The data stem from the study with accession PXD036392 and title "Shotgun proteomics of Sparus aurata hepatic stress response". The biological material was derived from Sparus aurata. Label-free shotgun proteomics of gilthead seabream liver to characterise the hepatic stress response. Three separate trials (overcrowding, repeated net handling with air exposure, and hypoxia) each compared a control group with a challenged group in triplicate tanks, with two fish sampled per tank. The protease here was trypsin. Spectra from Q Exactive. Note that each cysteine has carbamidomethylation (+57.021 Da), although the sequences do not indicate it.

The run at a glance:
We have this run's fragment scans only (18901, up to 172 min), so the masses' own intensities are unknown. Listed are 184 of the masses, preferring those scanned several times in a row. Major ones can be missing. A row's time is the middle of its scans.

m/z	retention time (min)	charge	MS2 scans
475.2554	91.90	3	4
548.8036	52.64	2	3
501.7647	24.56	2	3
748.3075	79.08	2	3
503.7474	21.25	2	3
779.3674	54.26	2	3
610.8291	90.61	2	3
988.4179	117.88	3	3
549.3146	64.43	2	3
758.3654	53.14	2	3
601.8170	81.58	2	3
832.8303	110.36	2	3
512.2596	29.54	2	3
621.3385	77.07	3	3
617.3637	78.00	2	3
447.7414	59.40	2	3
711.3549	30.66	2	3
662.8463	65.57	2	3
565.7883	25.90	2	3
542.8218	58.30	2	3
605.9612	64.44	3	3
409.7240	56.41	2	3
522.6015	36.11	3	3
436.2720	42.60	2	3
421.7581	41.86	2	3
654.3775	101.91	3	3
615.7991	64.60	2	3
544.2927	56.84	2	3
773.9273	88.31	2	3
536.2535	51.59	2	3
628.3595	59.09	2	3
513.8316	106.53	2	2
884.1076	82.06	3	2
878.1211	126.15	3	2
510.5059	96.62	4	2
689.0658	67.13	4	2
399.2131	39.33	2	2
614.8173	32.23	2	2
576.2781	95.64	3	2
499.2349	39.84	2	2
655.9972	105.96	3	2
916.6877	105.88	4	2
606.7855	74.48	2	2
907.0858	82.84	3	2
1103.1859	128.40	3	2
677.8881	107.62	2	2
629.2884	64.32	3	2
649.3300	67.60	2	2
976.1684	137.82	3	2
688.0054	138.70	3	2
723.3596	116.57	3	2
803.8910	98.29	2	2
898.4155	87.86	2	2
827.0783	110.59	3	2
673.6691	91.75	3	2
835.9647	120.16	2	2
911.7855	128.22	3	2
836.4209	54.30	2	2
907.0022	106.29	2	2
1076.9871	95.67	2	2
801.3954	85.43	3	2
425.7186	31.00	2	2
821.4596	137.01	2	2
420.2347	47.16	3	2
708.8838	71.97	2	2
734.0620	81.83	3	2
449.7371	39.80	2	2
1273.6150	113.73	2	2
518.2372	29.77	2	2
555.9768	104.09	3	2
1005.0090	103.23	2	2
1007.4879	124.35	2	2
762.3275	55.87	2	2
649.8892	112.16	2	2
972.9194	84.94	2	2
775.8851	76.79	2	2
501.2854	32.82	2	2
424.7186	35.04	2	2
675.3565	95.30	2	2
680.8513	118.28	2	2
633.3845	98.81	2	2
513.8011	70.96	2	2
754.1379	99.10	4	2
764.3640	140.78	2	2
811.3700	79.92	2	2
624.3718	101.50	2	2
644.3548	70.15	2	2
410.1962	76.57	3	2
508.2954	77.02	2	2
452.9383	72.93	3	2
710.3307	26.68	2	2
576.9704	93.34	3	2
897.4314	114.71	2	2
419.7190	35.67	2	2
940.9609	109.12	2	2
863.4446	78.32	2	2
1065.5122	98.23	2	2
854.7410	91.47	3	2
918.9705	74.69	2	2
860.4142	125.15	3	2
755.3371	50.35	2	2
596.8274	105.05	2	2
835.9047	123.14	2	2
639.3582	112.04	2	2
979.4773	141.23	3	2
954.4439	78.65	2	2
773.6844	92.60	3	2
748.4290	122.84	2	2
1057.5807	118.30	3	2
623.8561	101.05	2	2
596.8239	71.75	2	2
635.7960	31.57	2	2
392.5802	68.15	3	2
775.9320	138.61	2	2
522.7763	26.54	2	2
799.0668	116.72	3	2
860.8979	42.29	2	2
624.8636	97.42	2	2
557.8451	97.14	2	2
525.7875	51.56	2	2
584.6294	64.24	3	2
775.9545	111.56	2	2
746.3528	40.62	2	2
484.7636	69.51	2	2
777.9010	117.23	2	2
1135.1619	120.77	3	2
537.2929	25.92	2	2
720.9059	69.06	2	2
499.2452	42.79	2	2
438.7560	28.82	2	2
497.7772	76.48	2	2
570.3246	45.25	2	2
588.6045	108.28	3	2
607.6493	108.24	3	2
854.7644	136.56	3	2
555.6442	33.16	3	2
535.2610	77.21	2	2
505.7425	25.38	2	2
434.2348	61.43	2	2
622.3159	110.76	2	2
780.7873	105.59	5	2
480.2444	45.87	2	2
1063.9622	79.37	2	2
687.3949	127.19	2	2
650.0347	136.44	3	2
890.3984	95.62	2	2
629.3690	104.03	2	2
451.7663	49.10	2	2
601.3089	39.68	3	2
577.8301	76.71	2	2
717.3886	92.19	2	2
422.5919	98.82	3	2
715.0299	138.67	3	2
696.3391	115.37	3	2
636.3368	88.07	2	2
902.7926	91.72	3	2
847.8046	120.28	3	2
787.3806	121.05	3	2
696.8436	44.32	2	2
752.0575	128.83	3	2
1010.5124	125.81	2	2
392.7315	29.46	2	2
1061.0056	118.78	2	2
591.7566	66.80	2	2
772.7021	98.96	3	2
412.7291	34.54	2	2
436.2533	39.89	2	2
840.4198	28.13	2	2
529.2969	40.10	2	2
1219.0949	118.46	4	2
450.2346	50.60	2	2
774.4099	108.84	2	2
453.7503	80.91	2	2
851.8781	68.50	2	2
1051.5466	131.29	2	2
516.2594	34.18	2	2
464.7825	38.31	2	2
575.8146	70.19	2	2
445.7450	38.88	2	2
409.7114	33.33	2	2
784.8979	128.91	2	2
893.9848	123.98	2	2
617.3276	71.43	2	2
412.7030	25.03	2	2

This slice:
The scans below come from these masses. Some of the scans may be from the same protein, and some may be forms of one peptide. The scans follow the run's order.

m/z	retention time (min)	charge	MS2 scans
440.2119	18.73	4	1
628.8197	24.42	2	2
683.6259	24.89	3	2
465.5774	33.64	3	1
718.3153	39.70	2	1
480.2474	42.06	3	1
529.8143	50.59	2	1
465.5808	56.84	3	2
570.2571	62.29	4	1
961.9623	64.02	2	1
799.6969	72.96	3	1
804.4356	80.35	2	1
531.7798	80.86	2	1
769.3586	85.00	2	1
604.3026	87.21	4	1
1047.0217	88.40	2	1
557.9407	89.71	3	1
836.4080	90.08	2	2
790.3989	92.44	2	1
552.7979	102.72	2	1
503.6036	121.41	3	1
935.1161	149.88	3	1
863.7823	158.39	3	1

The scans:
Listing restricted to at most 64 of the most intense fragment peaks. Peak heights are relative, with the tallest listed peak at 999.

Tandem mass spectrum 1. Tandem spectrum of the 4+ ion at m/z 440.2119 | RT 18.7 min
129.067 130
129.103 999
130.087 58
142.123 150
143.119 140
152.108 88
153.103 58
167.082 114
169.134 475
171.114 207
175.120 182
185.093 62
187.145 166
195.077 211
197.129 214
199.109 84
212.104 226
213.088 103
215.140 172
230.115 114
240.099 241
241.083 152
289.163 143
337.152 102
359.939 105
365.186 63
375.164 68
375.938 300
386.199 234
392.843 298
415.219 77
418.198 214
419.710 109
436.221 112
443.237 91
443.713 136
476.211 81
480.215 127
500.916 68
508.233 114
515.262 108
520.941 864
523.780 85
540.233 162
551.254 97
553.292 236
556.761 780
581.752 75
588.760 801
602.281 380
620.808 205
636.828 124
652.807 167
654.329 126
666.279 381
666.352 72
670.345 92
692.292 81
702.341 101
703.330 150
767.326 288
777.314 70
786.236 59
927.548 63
Likeliest peptide: QEPVKPEDGRDM(+15.99)ANR
Certainty: high, 99%
Fragment ions: 175.120 -> y(1), 230.115 -> a(2), 240.099 -> b(2)-H2O, 241.083 -> b(2)-NH3, 289.163 -> y(2), 337.152 -> b(3)-H2O, 375.938 -> y(13)⁴⁺, 386.199 -> y(7)-CH4SO²⁺, 392.843 -> y(10)³⁺, 418.198 -> y(7)²⁺, 436.221 -> b(4)-H2O, 443.237 -> y(4)-CH4SO, 500.916 -> y(13)³⁺, 508.233 -> y(9)-CH4SO²⁺, 540.233 -> y(9)²⁺, 556.761 -> y(10)-CH4SO²⁺, 588.760 -> y(10)²⁺, 620.808 -> y(11)-CH4SO²⁺, 652.807 -> y(11)²⁺, 666.352 -> internal PVKPED, 670.345 -> y(12)-CH4SO²⁺, 702.341 -> y(12)²⁺

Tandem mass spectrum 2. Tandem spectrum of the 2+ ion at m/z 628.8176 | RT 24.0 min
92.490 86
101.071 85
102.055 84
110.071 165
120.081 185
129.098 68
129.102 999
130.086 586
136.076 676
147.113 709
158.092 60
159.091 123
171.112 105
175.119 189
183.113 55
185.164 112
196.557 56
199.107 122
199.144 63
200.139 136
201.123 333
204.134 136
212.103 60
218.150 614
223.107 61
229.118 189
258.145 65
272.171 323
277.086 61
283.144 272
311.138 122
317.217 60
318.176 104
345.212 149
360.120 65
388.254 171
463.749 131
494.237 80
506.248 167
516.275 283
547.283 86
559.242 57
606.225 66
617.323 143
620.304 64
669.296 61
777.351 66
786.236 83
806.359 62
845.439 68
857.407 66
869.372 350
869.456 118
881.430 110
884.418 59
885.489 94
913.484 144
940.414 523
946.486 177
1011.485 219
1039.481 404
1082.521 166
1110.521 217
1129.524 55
Likeliest peptide: YFTERGDAVAK
Certainty: high, 99%
Fragment ions: 102.055 -> imm E, 120.081 -> imm F, 129.102 -> y(1)-H2O, 130.086 -> y(1)-NH3, 136.076 -> imm Y, 147.113 -> y(1), 171.112 -> internal AV, 200.139 -> y(2)-H2O, 201.123 -> y(2)-NH3, 218.150 -> y(2), 283.144 -> a(2), 311.138 -> b(2), 317.217 -> y(3), 388.254 -> y(4), 547.283 -> y(10)²⁺, 620.304 -> precursor-NH3²⁺, 845.439 -> y(8), 869.372 -> b(7), 940.414 -> b(8), 946.486 -> y(9), 1011.485 -> a(9), 1039.481 -> b(9), 1082.521 -> a(10), 1110.521 -> b(10)

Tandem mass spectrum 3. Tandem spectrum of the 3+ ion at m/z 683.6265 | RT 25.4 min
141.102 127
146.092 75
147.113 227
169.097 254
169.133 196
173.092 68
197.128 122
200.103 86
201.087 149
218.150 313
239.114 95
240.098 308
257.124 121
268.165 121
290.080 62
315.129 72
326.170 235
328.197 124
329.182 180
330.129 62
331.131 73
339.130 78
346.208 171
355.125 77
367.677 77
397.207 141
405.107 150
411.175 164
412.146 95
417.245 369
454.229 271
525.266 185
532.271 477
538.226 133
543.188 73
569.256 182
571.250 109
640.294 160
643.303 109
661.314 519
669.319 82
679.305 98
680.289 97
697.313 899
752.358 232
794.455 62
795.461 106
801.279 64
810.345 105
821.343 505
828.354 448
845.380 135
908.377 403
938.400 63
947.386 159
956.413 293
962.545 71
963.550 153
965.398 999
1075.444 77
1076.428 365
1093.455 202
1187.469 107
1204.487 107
Likeliest peptide: APVEQDGMQQGSCEDAQAK
Certainty: high, 98%
Fragment ions: 141.102 -> a(2), 147.113 -> y(1), 169.097 -> b(2), 169.133 -> internal PV-CO, 197.128 -> internal PV, 200.103 -> internal AQ, 218.150 -> y(2), 257.124 -> internal QQ, 268.165 -> b(3), 290.080 -> internal CE, 315.129 -> internal DAQ, 326.170 -> internal PVE, 328.197 -> y(3)-H2O, 329.182 -> y(3)-NH3, 346.208 -> y(3), 397.207 -> b(4), 405.107 -> internal CED, 411.175 -> y(7)²⁺, 417.245 -> y(4), 454.229 -> internal PVEQ, 525.266 -> b(5), 532.271 -> y(5), 538.226 -> y(10)-H2O²⁺, 569.256 -> internal PVEQD, 640.294 -> b(6), 643.303 -> y(6)-H2O, 661.314 -> y(6), 669.319 -> a(7), 679.305 -> b(7)-H2O, 680.289 -> b(7)-NH3, 697.313 -> b(7), 810.345 -> b(8)-H2O, 821.343 -> y(7), 828.354 -> b(8), 908.377 -> y(8), 938.400 -> b(9)-H2O, 947.386 -> y(9)-H2O, 956.413 -> b(9), 965.398 -> y(9), 1075.444 -> y(10)-H2O, 1076.428 -> y(10)-NH3, 1093.455 -> y(10), 1204.487 -> y(11)-NH3

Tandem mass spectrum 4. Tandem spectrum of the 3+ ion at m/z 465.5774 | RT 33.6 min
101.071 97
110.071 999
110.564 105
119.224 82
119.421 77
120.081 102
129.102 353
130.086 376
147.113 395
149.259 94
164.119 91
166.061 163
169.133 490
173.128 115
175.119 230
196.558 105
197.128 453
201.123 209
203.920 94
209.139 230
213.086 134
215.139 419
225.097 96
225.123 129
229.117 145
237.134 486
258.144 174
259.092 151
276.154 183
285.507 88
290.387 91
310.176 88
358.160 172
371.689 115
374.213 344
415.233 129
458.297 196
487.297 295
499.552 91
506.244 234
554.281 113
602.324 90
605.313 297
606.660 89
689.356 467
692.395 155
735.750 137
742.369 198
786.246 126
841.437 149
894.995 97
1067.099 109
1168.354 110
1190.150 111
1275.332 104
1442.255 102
Likeliest peptide: PVEEVVHVTEEK
Certainty: high, 99%
Fragment ions: 110.071 -> imm H, 129.102 -> y(1)-H2O, 130.086 -> y(1)-NH3, 147.113 -> y(1), 169.133 -> a(2), 197.128 -> b(2), 258.144 -> y(2)-H2O, 276.154 -> y(2), 358.160 -> internal VEE, 371.689 -> y(6)²⁺, 506.244 -> y(4), 554.281 -> b(5), 605.313 -> y(5), 742.369 -> y(6), 841.437 -> y(7)

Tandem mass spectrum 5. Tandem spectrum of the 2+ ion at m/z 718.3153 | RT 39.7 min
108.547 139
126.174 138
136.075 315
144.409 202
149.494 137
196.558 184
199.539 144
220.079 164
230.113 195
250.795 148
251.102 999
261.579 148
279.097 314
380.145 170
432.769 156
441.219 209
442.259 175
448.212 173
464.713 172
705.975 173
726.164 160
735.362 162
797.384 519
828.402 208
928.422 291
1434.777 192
Likeliest peptide: DYTQMNELHER
Certainty: high, 99%
Fragment ions: 136.075 -> imm Y, 230.113 -> internal TQ, 251.102 -> a(2), 279.097 -> b(2), 380.145 -> b(3), 441.219 -> y(3), 464.713 -> y(7)²⁺, 797.384 -> y(6), 928.422 -> y(7)

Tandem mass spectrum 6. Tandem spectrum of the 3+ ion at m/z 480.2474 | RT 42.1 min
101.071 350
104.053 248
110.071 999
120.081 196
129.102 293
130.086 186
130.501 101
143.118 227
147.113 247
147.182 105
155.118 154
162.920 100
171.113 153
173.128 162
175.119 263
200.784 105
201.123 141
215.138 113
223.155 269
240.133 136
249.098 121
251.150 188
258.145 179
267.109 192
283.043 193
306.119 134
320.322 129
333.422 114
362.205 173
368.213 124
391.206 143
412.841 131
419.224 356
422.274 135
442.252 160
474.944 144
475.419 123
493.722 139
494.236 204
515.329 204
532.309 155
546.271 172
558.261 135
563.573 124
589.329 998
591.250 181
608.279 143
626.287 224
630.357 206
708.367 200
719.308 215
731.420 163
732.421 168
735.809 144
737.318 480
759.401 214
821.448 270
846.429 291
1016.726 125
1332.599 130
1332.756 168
Likeliest peptide: EHGLGDQIGLGSQK
Certainty: high, 99%
Fragment ions: 101.071 -> imm Q, 110.071 -> imm H, 129.102 -> y(1)-H2O, 130.086 -> y(1)-NH3, 147.113 -> y(1), 249.098 -> b(2)-H2O, 258.145 -> y(2)-NH3, 267.109 -> b(2), 306.119 -> b(3)-H2O, 362.205 -> y(3), 419.224 -> y(4), 494.236 -> b(5), 532.309 -> y(5), 589.329 -> y(6), 591.250 -> b(6)-H2O, 719.308 -> b(7)-H2O, 737.318 -> b(7)

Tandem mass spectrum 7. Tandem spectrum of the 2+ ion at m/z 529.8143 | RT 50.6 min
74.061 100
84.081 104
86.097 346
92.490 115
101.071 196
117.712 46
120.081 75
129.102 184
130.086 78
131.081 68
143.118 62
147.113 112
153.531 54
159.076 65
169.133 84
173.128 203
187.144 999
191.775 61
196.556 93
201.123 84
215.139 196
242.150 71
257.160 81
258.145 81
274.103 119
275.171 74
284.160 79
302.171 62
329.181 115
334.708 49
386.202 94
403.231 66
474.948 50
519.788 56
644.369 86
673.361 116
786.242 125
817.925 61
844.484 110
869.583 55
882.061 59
Likeliest peptide: TLSIQLQQK
Certainty: high, 99%
Fragment ions: 74.061 -> a(1), 84.081 -> imm K-NH3, 86.097 -> imm L/I, 101.071 -> imm Q, 129.102 -> y(1)-H2O, 130.086 -> y(1)-NH3, 147.113 -> y(1), 173.128 -> internal LS-CO, 187.144 -> a(2), 201.123 -> internal LS, 215.139 -> b(2), 242.150 -> internal IQ, 257.160 -> y(2)-H2O, 258.145 -> y(2)-NH3, 275.171 -> y(2), 284.160 -> b(3)-H2O, 302.171 -> b(3), 329.181 -> internal SIQ, 386.202 -> y(3)-NH3, 403.231 -> y(3), 644.369 -> y(5), 844.484 -> y(7)

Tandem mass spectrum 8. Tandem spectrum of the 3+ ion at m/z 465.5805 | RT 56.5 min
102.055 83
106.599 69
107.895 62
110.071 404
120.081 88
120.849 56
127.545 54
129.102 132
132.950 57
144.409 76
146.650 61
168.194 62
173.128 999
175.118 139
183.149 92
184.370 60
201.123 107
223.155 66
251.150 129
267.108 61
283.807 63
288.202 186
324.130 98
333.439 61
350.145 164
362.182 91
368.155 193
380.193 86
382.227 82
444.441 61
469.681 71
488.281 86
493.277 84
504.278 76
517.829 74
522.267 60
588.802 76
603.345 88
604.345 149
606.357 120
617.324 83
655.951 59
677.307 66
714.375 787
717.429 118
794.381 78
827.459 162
Likeliest peptide: SLETHLPEAELR
Certainty: high, 99%
Fragment ions: 102.055 -> imm E, 110.071 -> imm H, 173.128 -> a(2), 175.118 -> y(1), 201.123 -> b(2), 223.155 -> internal HL-CO, 251.150 -> internal HL, 288.202 -> y(2), 350.145 -> internal ETH-H2O, 368.155 -> internal ETH, 488.281 -> y(4), 588.802 -> y(10)-H2O²⁺, 617.324 -> y(5), 714.375 -> y(6), 827.459 -> y(7)

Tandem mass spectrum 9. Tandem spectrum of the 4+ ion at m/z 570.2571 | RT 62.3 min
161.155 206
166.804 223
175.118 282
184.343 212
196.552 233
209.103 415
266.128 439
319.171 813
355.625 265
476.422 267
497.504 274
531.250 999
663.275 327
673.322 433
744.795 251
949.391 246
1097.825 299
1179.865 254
Likeliest peptide: AHHDFGHFYGSSYVAAPDGSR
Certainty: fairly high, 90%
Fragment ions: 175.118 -> y(1), 209.103 -> b(2), 266.128 -> y(5)²⁺, 319.171 -> y(3), 531.250 -> y(5), 663.275 -> b(12)-H2O²⁺, 673.322 -> y(7)

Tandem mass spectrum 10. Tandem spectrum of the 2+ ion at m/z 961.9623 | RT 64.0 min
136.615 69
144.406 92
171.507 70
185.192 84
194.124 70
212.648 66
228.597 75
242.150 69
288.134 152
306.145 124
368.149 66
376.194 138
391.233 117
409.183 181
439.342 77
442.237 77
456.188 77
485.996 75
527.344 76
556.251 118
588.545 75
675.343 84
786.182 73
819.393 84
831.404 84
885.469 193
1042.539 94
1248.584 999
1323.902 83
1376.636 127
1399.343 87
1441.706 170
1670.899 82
Likeliest peptide: FSALQQPSSSAGSALDSGGR
Certainty: fairly high, 90%
Fragment ions: 242.150 -> internal LQ, 288.134 -> b(3)-H2O, 306.145 -> b(3), 376.194 -> y(4), 675.343 -> b(6), 819.393 -> y(9), 1248.584 -> b(13), 1376.636 -> y(15)

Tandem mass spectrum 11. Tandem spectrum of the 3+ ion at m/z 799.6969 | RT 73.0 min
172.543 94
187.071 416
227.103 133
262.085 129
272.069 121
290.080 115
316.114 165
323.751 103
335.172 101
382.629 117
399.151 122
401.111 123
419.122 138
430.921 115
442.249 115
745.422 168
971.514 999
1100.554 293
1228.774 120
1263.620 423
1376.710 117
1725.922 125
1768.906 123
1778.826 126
Likeliest peptide: DAETSVECEIYEPEAAEAQKK
Certainty: fairly high, 90%
Fragment ions: 187.071 -> b(2), 227.103 -> internal EP, 262.085 -> internal EC-CO, 272.069 -> internal EC-H2O, 290.080 -> internal EC, 316.114 -> b(3), 399.151 -> b(4)-H2O, 401.111 -> internal ECE-H2O, 419.122 -> internal ECE, 745.422 -> y(7), 971.514 -> y(9), 1100.554 -> y(10), 1263.620 -> y(11), 1376.710 -> y(12)

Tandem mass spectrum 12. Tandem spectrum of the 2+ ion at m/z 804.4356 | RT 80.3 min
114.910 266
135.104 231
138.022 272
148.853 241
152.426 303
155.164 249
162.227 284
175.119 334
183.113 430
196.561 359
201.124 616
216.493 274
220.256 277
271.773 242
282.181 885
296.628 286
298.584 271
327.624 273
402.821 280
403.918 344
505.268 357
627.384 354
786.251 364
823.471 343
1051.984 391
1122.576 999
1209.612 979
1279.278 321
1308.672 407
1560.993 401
Likeliest peptide: VTVVSPSDTVIYTAR
Certainty: fairly high, 90%
Fragment ions: 175.119 -> y(1), 183.113 -> b(2)-H2O, 201.124 -> b(2), 282.181 -> b(3)-H2O, 823.471 -> y(7), 1122.576 -> y(10), 1209.612 -> y(11), 1308.672 -> y(12)

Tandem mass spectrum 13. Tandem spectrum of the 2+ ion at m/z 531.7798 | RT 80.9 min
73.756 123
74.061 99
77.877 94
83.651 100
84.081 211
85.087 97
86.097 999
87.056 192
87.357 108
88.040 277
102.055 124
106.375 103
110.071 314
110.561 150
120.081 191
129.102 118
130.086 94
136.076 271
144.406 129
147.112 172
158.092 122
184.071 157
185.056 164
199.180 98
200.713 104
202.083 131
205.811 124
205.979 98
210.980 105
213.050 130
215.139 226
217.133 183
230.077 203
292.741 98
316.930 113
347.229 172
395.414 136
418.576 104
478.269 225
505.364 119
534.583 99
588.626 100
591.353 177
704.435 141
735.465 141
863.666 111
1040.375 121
Likeliest peptide: NDEILMSLK
Certainty: high, 99%
Fragment ions: 84.081 -> imm K-NH3, 86.097 -> imm L/I, 87.056 -> a(1), 88.040 -> imm D, 102.055 -> imm E, 129.102 -> y(1)-H2O, 130.086 -> y(1)-NH3, 147.112 -> y(1), 202.083 -> a(2), 213.050 -> b(2)-NH3, 230.077 -> b(2), 347.229 -> y(3), 478.269 -> y(4), 591.353 -> y(5), 704.435 -> y(6)

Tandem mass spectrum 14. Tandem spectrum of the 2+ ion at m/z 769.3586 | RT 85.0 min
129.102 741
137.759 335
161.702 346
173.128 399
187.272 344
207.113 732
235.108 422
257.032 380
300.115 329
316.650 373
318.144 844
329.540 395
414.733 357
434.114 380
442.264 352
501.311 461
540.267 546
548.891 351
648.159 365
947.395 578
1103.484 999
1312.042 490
Likeliest peptide: SFTVGVEYDEYTK
Certainty: fairly high, 90%
Fragment ions: 129.102 -> y(1)-H2O, 207.113 -> a(2), 235.108 -> b(2), 318.144 -> b(3)-H2O, 540.267 -> y(4), 947.395 -> y(7), 1103.484 -> y(9)

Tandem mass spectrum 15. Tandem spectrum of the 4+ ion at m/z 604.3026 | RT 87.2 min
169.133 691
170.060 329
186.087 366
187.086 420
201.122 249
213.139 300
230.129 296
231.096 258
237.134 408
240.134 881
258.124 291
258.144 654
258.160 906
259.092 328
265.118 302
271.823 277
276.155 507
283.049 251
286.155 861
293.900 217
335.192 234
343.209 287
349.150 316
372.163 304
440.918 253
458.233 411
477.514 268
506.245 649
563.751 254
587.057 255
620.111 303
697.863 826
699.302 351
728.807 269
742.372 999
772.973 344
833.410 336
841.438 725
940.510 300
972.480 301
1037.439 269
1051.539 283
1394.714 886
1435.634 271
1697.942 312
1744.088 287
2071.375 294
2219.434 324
Relative to scan 4, this peptide measures about 1019.47 Da heavier. The peaks in common include scan 4's y(2), y(4), y(6) and y(7).
Likeliest peptide: VWANYEEKPVEEVVHVTEEK
Certainty: fairly high, 90%
Fragment ions: 186.087 -> internal AN, 201.122 -> internal VT, 230.129 -> internal WA-CO, 231.096 -> internal TE, 237.134 -> internal VH, 258.124 -> internal WA, 258.144 -> y(2)-H2O, 258.160 -> a(2), 259.092 -> internal EE, 276.155 -> y(2), 286.155 -> b(2), 349.150 -> internal ANY, 372.163 -> internal WAN, 506.245 -> y(4), 697.863 -> y(12)²⁺, 742.372 -> y(6), 841.438 -> y(7), 940.510 -> y(8), 972.480 -> y(16)²⁺, 1051.539 -> y(9)-H2O, 1394.714 -> y(12)

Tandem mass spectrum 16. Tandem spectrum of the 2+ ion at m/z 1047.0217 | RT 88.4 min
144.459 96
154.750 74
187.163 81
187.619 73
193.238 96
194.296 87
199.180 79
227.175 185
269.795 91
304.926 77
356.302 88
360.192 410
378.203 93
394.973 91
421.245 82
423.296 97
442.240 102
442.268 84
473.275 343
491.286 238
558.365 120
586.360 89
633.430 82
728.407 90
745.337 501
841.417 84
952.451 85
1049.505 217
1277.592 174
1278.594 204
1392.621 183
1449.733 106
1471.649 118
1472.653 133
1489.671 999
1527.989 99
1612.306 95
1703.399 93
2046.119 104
Likeliest peptide: ILYTIPN(+0.98)GGNPTGASMTTQR
Certainty: fairly high, 85%
Competing matches: something else [very low, 15%]
Fragment ions: 199.180 -> a(2), 227.175 -> b(2), 360.192 -> internal LYT-H2O, 378.203 -> internal LYT, 473.275 -> b(4)-H2O, 491.286 -> b(4), 586.360 -> b(5)-H2O, 745.337 -> y(15)²⁺, 952.451 -> y(9), 1049.505 -> y(10), 1277.592 -> y(13), 1278.594 -> y(13)+i, 1392.621 -> y(14), 1471.649 -> y(15)-H2O, 1472.653 -> y(15)-NH3, 1489.671 -> y(15)

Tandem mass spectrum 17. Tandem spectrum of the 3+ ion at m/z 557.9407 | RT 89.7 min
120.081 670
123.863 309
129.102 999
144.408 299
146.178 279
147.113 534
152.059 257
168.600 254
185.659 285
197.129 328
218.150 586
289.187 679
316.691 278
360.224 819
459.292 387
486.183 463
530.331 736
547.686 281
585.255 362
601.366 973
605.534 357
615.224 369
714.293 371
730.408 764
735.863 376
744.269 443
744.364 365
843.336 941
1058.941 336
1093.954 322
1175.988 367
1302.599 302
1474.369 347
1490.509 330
Likeliest peptide: VPDSGEEEVEAAVAAAK
Certainty: high, 98%
Fragment ions: 129.102 -> y(1)-H2O, 147.113 -> y(1), 197.129 -> b(2), 218.150 -> y(2), 289.187 -> y(3), 360.224 -> y(4), 459.292 -> y(5), 486.183 -> internal PDSGE, 530.331 -> y(6), 585.255 -> b(6), 601.366 -> y(7), 615.224 -> internal PDSGEE, 714.293 -> b(7), 730.408 -> y(8), 843.336 -> b(8)

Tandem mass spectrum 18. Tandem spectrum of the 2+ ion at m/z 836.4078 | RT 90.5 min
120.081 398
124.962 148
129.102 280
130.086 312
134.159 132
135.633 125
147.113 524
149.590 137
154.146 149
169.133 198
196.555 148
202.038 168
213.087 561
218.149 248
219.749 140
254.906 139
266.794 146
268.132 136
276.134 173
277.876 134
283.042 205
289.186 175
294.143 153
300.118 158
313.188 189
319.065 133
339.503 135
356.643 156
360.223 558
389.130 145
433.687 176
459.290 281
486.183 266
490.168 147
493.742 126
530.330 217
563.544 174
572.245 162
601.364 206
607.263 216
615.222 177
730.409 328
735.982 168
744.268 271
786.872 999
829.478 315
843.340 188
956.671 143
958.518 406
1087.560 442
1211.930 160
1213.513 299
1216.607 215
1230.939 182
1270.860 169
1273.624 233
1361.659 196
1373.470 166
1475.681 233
The same neutral mass as scan 17, in a different charge state. Shared peaks include scan 17's y(1), y(2), y(3), y(4), y(5), y(6), y(7) and y(8).
Likeliest peptide: VPDSGEEEVEAAVAAAK
Certainty: high, 99%
Fragment ions: 129.102 -> y(1)-H2O, 130.086 -> y(1)-NH3, 147.113 -> y(1), 169.133 -> a(2), 213.087 -> internal PD, 218.149 -> y(2), 289.186 -> y(3), 294.143 -> b(3)-H2O, 300.118 -> internal PDS, 313.188 -> internal AAVA, 360.223 -> y(4), 389.130 -> internal DSGE, 459.290 -> y(5), 486.183 -> internal PDSGE, 530.330 -> y(6), 601.364 -> y(7), 615.222 -> internal PDSGEE, 730.409 -> y(8), 786.872 -> y(16)²⁺, 829.478 -> y(9), 843.340 -> b(8), 958.518 -> y(10), 1087.560 -> y(11), 1213.513 -> b(12), 1216.607 -> y(12), 1273.624 -> y(13), 1475.681 -> y(15)

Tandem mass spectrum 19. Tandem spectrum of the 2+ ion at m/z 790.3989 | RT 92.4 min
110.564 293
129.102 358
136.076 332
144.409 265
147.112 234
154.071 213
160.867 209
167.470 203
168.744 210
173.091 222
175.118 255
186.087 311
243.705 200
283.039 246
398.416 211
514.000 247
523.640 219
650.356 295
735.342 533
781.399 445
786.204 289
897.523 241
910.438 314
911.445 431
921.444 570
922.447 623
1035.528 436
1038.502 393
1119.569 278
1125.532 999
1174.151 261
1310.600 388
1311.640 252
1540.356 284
Likeliest peptide: LGVGQSQEMNTLFR
Certainty: high, 99%
Fragment ions: 175.118 -> y(1), 650.356 -> y(5), 781.399 -> y(6), 910.438 -> y(7), 1038.502 -> y(8), 1125.532 -> y(9), 1310.600 -> y(11)

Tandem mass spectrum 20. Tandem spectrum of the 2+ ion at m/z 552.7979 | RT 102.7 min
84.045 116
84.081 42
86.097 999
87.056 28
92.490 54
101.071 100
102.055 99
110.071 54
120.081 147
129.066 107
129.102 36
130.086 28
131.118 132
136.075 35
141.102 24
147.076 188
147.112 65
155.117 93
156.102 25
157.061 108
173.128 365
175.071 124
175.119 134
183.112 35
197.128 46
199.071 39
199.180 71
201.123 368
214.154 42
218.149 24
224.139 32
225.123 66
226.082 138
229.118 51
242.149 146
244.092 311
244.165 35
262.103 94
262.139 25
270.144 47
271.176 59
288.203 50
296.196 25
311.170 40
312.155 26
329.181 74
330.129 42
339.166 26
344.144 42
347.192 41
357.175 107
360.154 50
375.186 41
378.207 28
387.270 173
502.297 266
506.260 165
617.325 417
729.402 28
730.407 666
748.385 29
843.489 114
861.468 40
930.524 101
Likeliest peptide: SSSILDDVLR
Certainty: high, 99%
Fragment ions: 86.097 -> imm L/I, 147.076 -> a(2), 157.061 -> b(2)-H2O, 173.128 -> internal SI-CO, 175.071 -> b(2), 175.119 -> y(1), 183.112 -> internal SI-H2O, 201.123 -> internal SI, 229.118 -> internal LD, 244.092 -> b(3)-H2O, 262.103 -> b(3), 271.176 -> y(2)-NH3, 288.203 -> y(2), 330.129 -> internal DDV, 344.144 -> internal LDD, 347.192 -> a(4), 357.175 -> b(4)-H2O, 375.186 -> b(4), 387.270 -> y(3), 502.297 -> y(4), 617.325 -> y(5), 730.407 -> y(6), 843.489 -> y(7), 930.524 -> y(8)

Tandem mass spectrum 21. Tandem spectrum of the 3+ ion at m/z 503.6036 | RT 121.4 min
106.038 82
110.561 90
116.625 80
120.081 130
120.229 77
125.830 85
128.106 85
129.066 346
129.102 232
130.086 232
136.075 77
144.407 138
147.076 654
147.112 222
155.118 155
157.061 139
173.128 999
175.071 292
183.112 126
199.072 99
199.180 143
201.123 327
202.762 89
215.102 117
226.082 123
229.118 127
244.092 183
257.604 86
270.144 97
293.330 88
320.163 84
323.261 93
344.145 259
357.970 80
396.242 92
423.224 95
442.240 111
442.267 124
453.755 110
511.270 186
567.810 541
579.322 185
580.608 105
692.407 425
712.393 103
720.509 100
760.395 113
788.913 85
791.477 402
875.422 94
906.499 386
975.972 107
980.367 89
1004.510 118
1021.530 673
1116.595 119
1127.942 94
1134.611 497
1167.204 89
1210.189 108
Against scan 20, the neutral mass is about 404.21 Da heavier. The peaks in common include that scan's b(2). Shifted by that mass: that scan's y(1) to 579.322 (y(4) here), y(2) to 692.407 (y(5) here), y(3) to 791.477 (y(6) here), y(4) to 906.499 (y(7) here), y(5) to 1021.530 (y(8) here).
Likeliest peptide: SSSILDDVLRFEK
Certainty: high, 99%
Fragment ions: 120.081 -> imm F, 129.102 -> y(1)-H2O, 130.086 -> y(1)-NH3, 147.076 -> a(2), 147.112 -> y(1), 157.061 -> b(2)-H2O, 173.128 -> internal SI-CO, 175.071 -> b(2), 183.112 -> internal SI-H2O, 201.123 -> internal SI, 215.102 -> internal DV, 229.118 -> internal LD, 244.092 -> b(3)-H2O, 344.145 -> internal LDD, 396.242 -> y(6)²⁺, 423.224 -> y(3), 453.755 -> y(7)²⁺, 511.270 -> y(8)²⁺, 567.810 -> y(9)²⁺, 579.322 -> y(4), 692.407 -> y(5), 791.477 -> y(6), 906.499 -> y(7), 1004.510 -> y(8)-NH3, 1021.530 -> y(8), 1116.595 -> y(9)-H2O, 1134.611 -> y(9)

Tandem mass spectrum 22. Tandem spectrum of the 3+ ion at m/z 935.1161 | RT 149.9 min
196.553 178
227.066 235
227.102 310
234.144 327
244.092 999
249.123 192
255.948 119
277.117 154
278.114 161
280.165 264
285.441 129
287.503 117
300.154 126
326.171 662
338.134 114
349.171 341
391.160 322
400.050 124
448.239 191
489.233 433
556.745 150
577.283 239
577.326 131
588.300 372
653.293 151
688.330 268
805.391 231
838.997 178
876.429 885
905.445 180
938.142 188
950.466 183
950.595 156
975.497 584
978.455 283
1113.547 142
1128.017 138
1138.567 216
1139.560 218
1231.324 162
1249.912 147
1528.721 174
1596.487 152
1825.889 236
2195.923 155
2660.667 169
Likeliest peptide: DQFPEVYVPTVFENYVADIEVDSK
Certainty: high, 99%
Fragment ions: 227.066 -> b(2)-NH3, 227.102 -> internal PE, 234.144 -> y(2), 244.092 -> b(2), 249.123 -> internal FE-CO, 277.117 -> internal FE, 278.114 -> internal NY, 300.154 -> internal ADI, 326.171 -> internal PEV, 349.171 -> y(3), 391.160 -> b(3), 448.239 -> y(4), 489.233 -> internal PEVY, 577.283 -> y(5), 588.300 -> internal PEVYV, 688.330 -> internal PTVFEN, 805.391 -> y(7), 876.429 -> y(8), 950.466 -> a(8), 975.497 -> y(9), 978.455 -> b(8), 1138.567 -> y(10), 1528.721 -> y(13), 1825.889 -> y(16)

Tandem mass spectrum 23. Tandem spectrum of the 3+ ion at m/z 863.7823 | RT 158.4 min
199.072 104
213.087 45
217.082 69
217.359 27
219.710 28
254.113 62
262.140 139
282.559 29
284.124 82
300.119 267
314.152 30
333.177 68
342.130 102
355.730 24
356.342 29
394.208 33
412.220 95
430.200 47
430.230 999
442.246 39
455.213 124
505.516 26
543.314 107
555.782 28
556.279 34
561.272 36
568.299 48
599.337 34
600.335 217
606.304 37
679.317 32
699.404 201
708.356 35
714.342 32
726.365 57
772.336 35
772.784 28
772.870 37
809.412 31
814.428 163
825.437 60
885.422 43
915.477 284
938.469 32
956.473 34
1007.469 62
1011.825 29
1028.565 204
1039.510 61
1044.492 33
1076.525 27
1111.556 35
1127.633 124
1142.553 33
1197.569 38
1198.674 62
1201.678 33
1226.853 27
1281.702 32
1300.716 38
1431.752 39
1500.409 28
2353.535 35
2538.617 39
Likeliest peptide: DTTPDELLSAVM(+15.99)TAVLTDVGLPADK picked at isotope +1
Certainty: fairly high, 90%
Fragment ions: 199.072 -> b(2)-H2O, 213.087 -> internal PD, 217.082 -> b(2), 262.140 -> y(2), 284.124 -> internal PAD, 300.119 -> b(3)-H2O, 333.177 -> y(3), 342.130 -> internal PDE, 412.220 -> y(4)-H2O, 430.230 -> y(4), 455.213 -> internal PDEL, 543.314 -> y(5), 568.299 -> internal PDELL, 600.335 -> y(6), 699.404 -> y(7), 772.336 -> b(7), 814.428 -> y(8), 885.422 -> b(8), 915.477 -> y(9), 1028.565 -> y(10), 1127.633 -> y(11), 1142.553 -> b(11), 1198.674 -> y(12), 1281.702 -> y(13)-H2O

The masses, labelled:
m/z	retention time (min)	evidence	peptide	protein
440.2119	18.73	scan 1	QEPVKPEDGRDM(+15.99)ANR	Ras homolog gene family, member Ab (A0A671YL65)
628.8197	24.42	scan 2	YFTERGDAVAK	PSME2
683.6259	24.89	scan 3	APVEQDGMQQGSCEDAQAK	Fetuin B (A0A671VS13)
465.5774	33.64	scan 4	PVEEVVHVTEEK	SND1
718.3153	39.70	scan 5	DYTQMNELHER	GPX1
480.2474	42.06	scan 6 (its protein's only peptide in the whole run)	EHGLGDQIGLGSQK	TMEM205 (rests on one peptide)
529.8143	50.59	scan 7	TLSIQLQQK	FGG
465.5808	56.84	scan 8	SLETHLPEAELR	UPB1
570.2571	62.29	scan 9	AHHDFGHFYGSSYVAAPDGSR	UPB1
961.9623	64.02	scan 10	FSALQQPSSSAGSALDSGGR	EIF4G1
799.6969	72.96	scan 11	DAETSVECEIYEPEAAEAQKK	Fetuin B (A0A671VS13)
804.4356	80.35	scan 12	VTVVSPSDTVIYTAR	NAALADL1
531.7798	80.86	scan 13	NDEILMSLK	GPX1
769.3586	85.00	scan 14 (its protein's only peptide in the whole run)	SFTVGVEYDEYTK	RBP2 (rests on one peptide)
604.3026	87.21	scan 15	VWANYEEKPVEEVVHVTEEK	SND1
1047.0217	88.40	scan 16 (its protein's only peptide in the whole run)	ILYTIPN(+0.98)GGNPTGASMTTQR	AADAT (rests on one peptide)
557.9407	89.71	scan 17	VPDSGEEEVEAAVAAAK	ALDH8A1
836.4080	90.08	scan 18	VPDSGEEEVEAAVAAAK	ALDH8A1
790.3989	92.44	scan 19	LGVGQSQEMNTLFR	larp1b
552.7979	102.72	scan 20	SSSILDDVLR	FGG
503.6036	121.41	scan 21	SSSILDDVLRFEK	FGG
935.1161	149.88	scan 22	DQFPEVYVPTVFENYVADIEVDSK	Ras homolog gene family, member Ab (A0A671YL65)
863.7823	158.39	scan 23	DTTPDELLSAVM(+15.99)TAVLTDVGLPADK picked at isotope +1	ACAA1

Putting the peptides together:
- Scans 1 and 22: 2 peptides of Ras homolog gene family, member Ab (LOC115583035, A0A671YL65). These scans cover residues 28-51 and 136-150 of its 196 residues.
- Scans 3 and 11: 2 peptides of Fetuin B (LOC115591718, A0A671VS13). These scans cover residues 104-122 and 332-352 of its 592 residues.
- Scans 4 and 15: 2 peptides of Staphylococcal nuclease domain-containing protein (SND1, A0A671Z3A8). These scans cover residues 658-677 of its 911 residues.
- Scans 5 and 13: 2 peptides of Glutathione peroxidase 1-like (GPX1, A0ACD6B6X8). These scans cover residues 42-52 and 76-84 of its 187 residues.
- Scans 7, 20 and 21: 3 peptides of Fibrinogen gamma chain (FGG, A0A671YIN0). These scans cover residues 108-120 and 148-156 of its 433 residues.
- Scans 8 and 9: 2 peptides of Beta-ureidopropionase (UPB1, A0A671XIF1). These scans cover residues 12-23 and 305-325 of its 383 residues.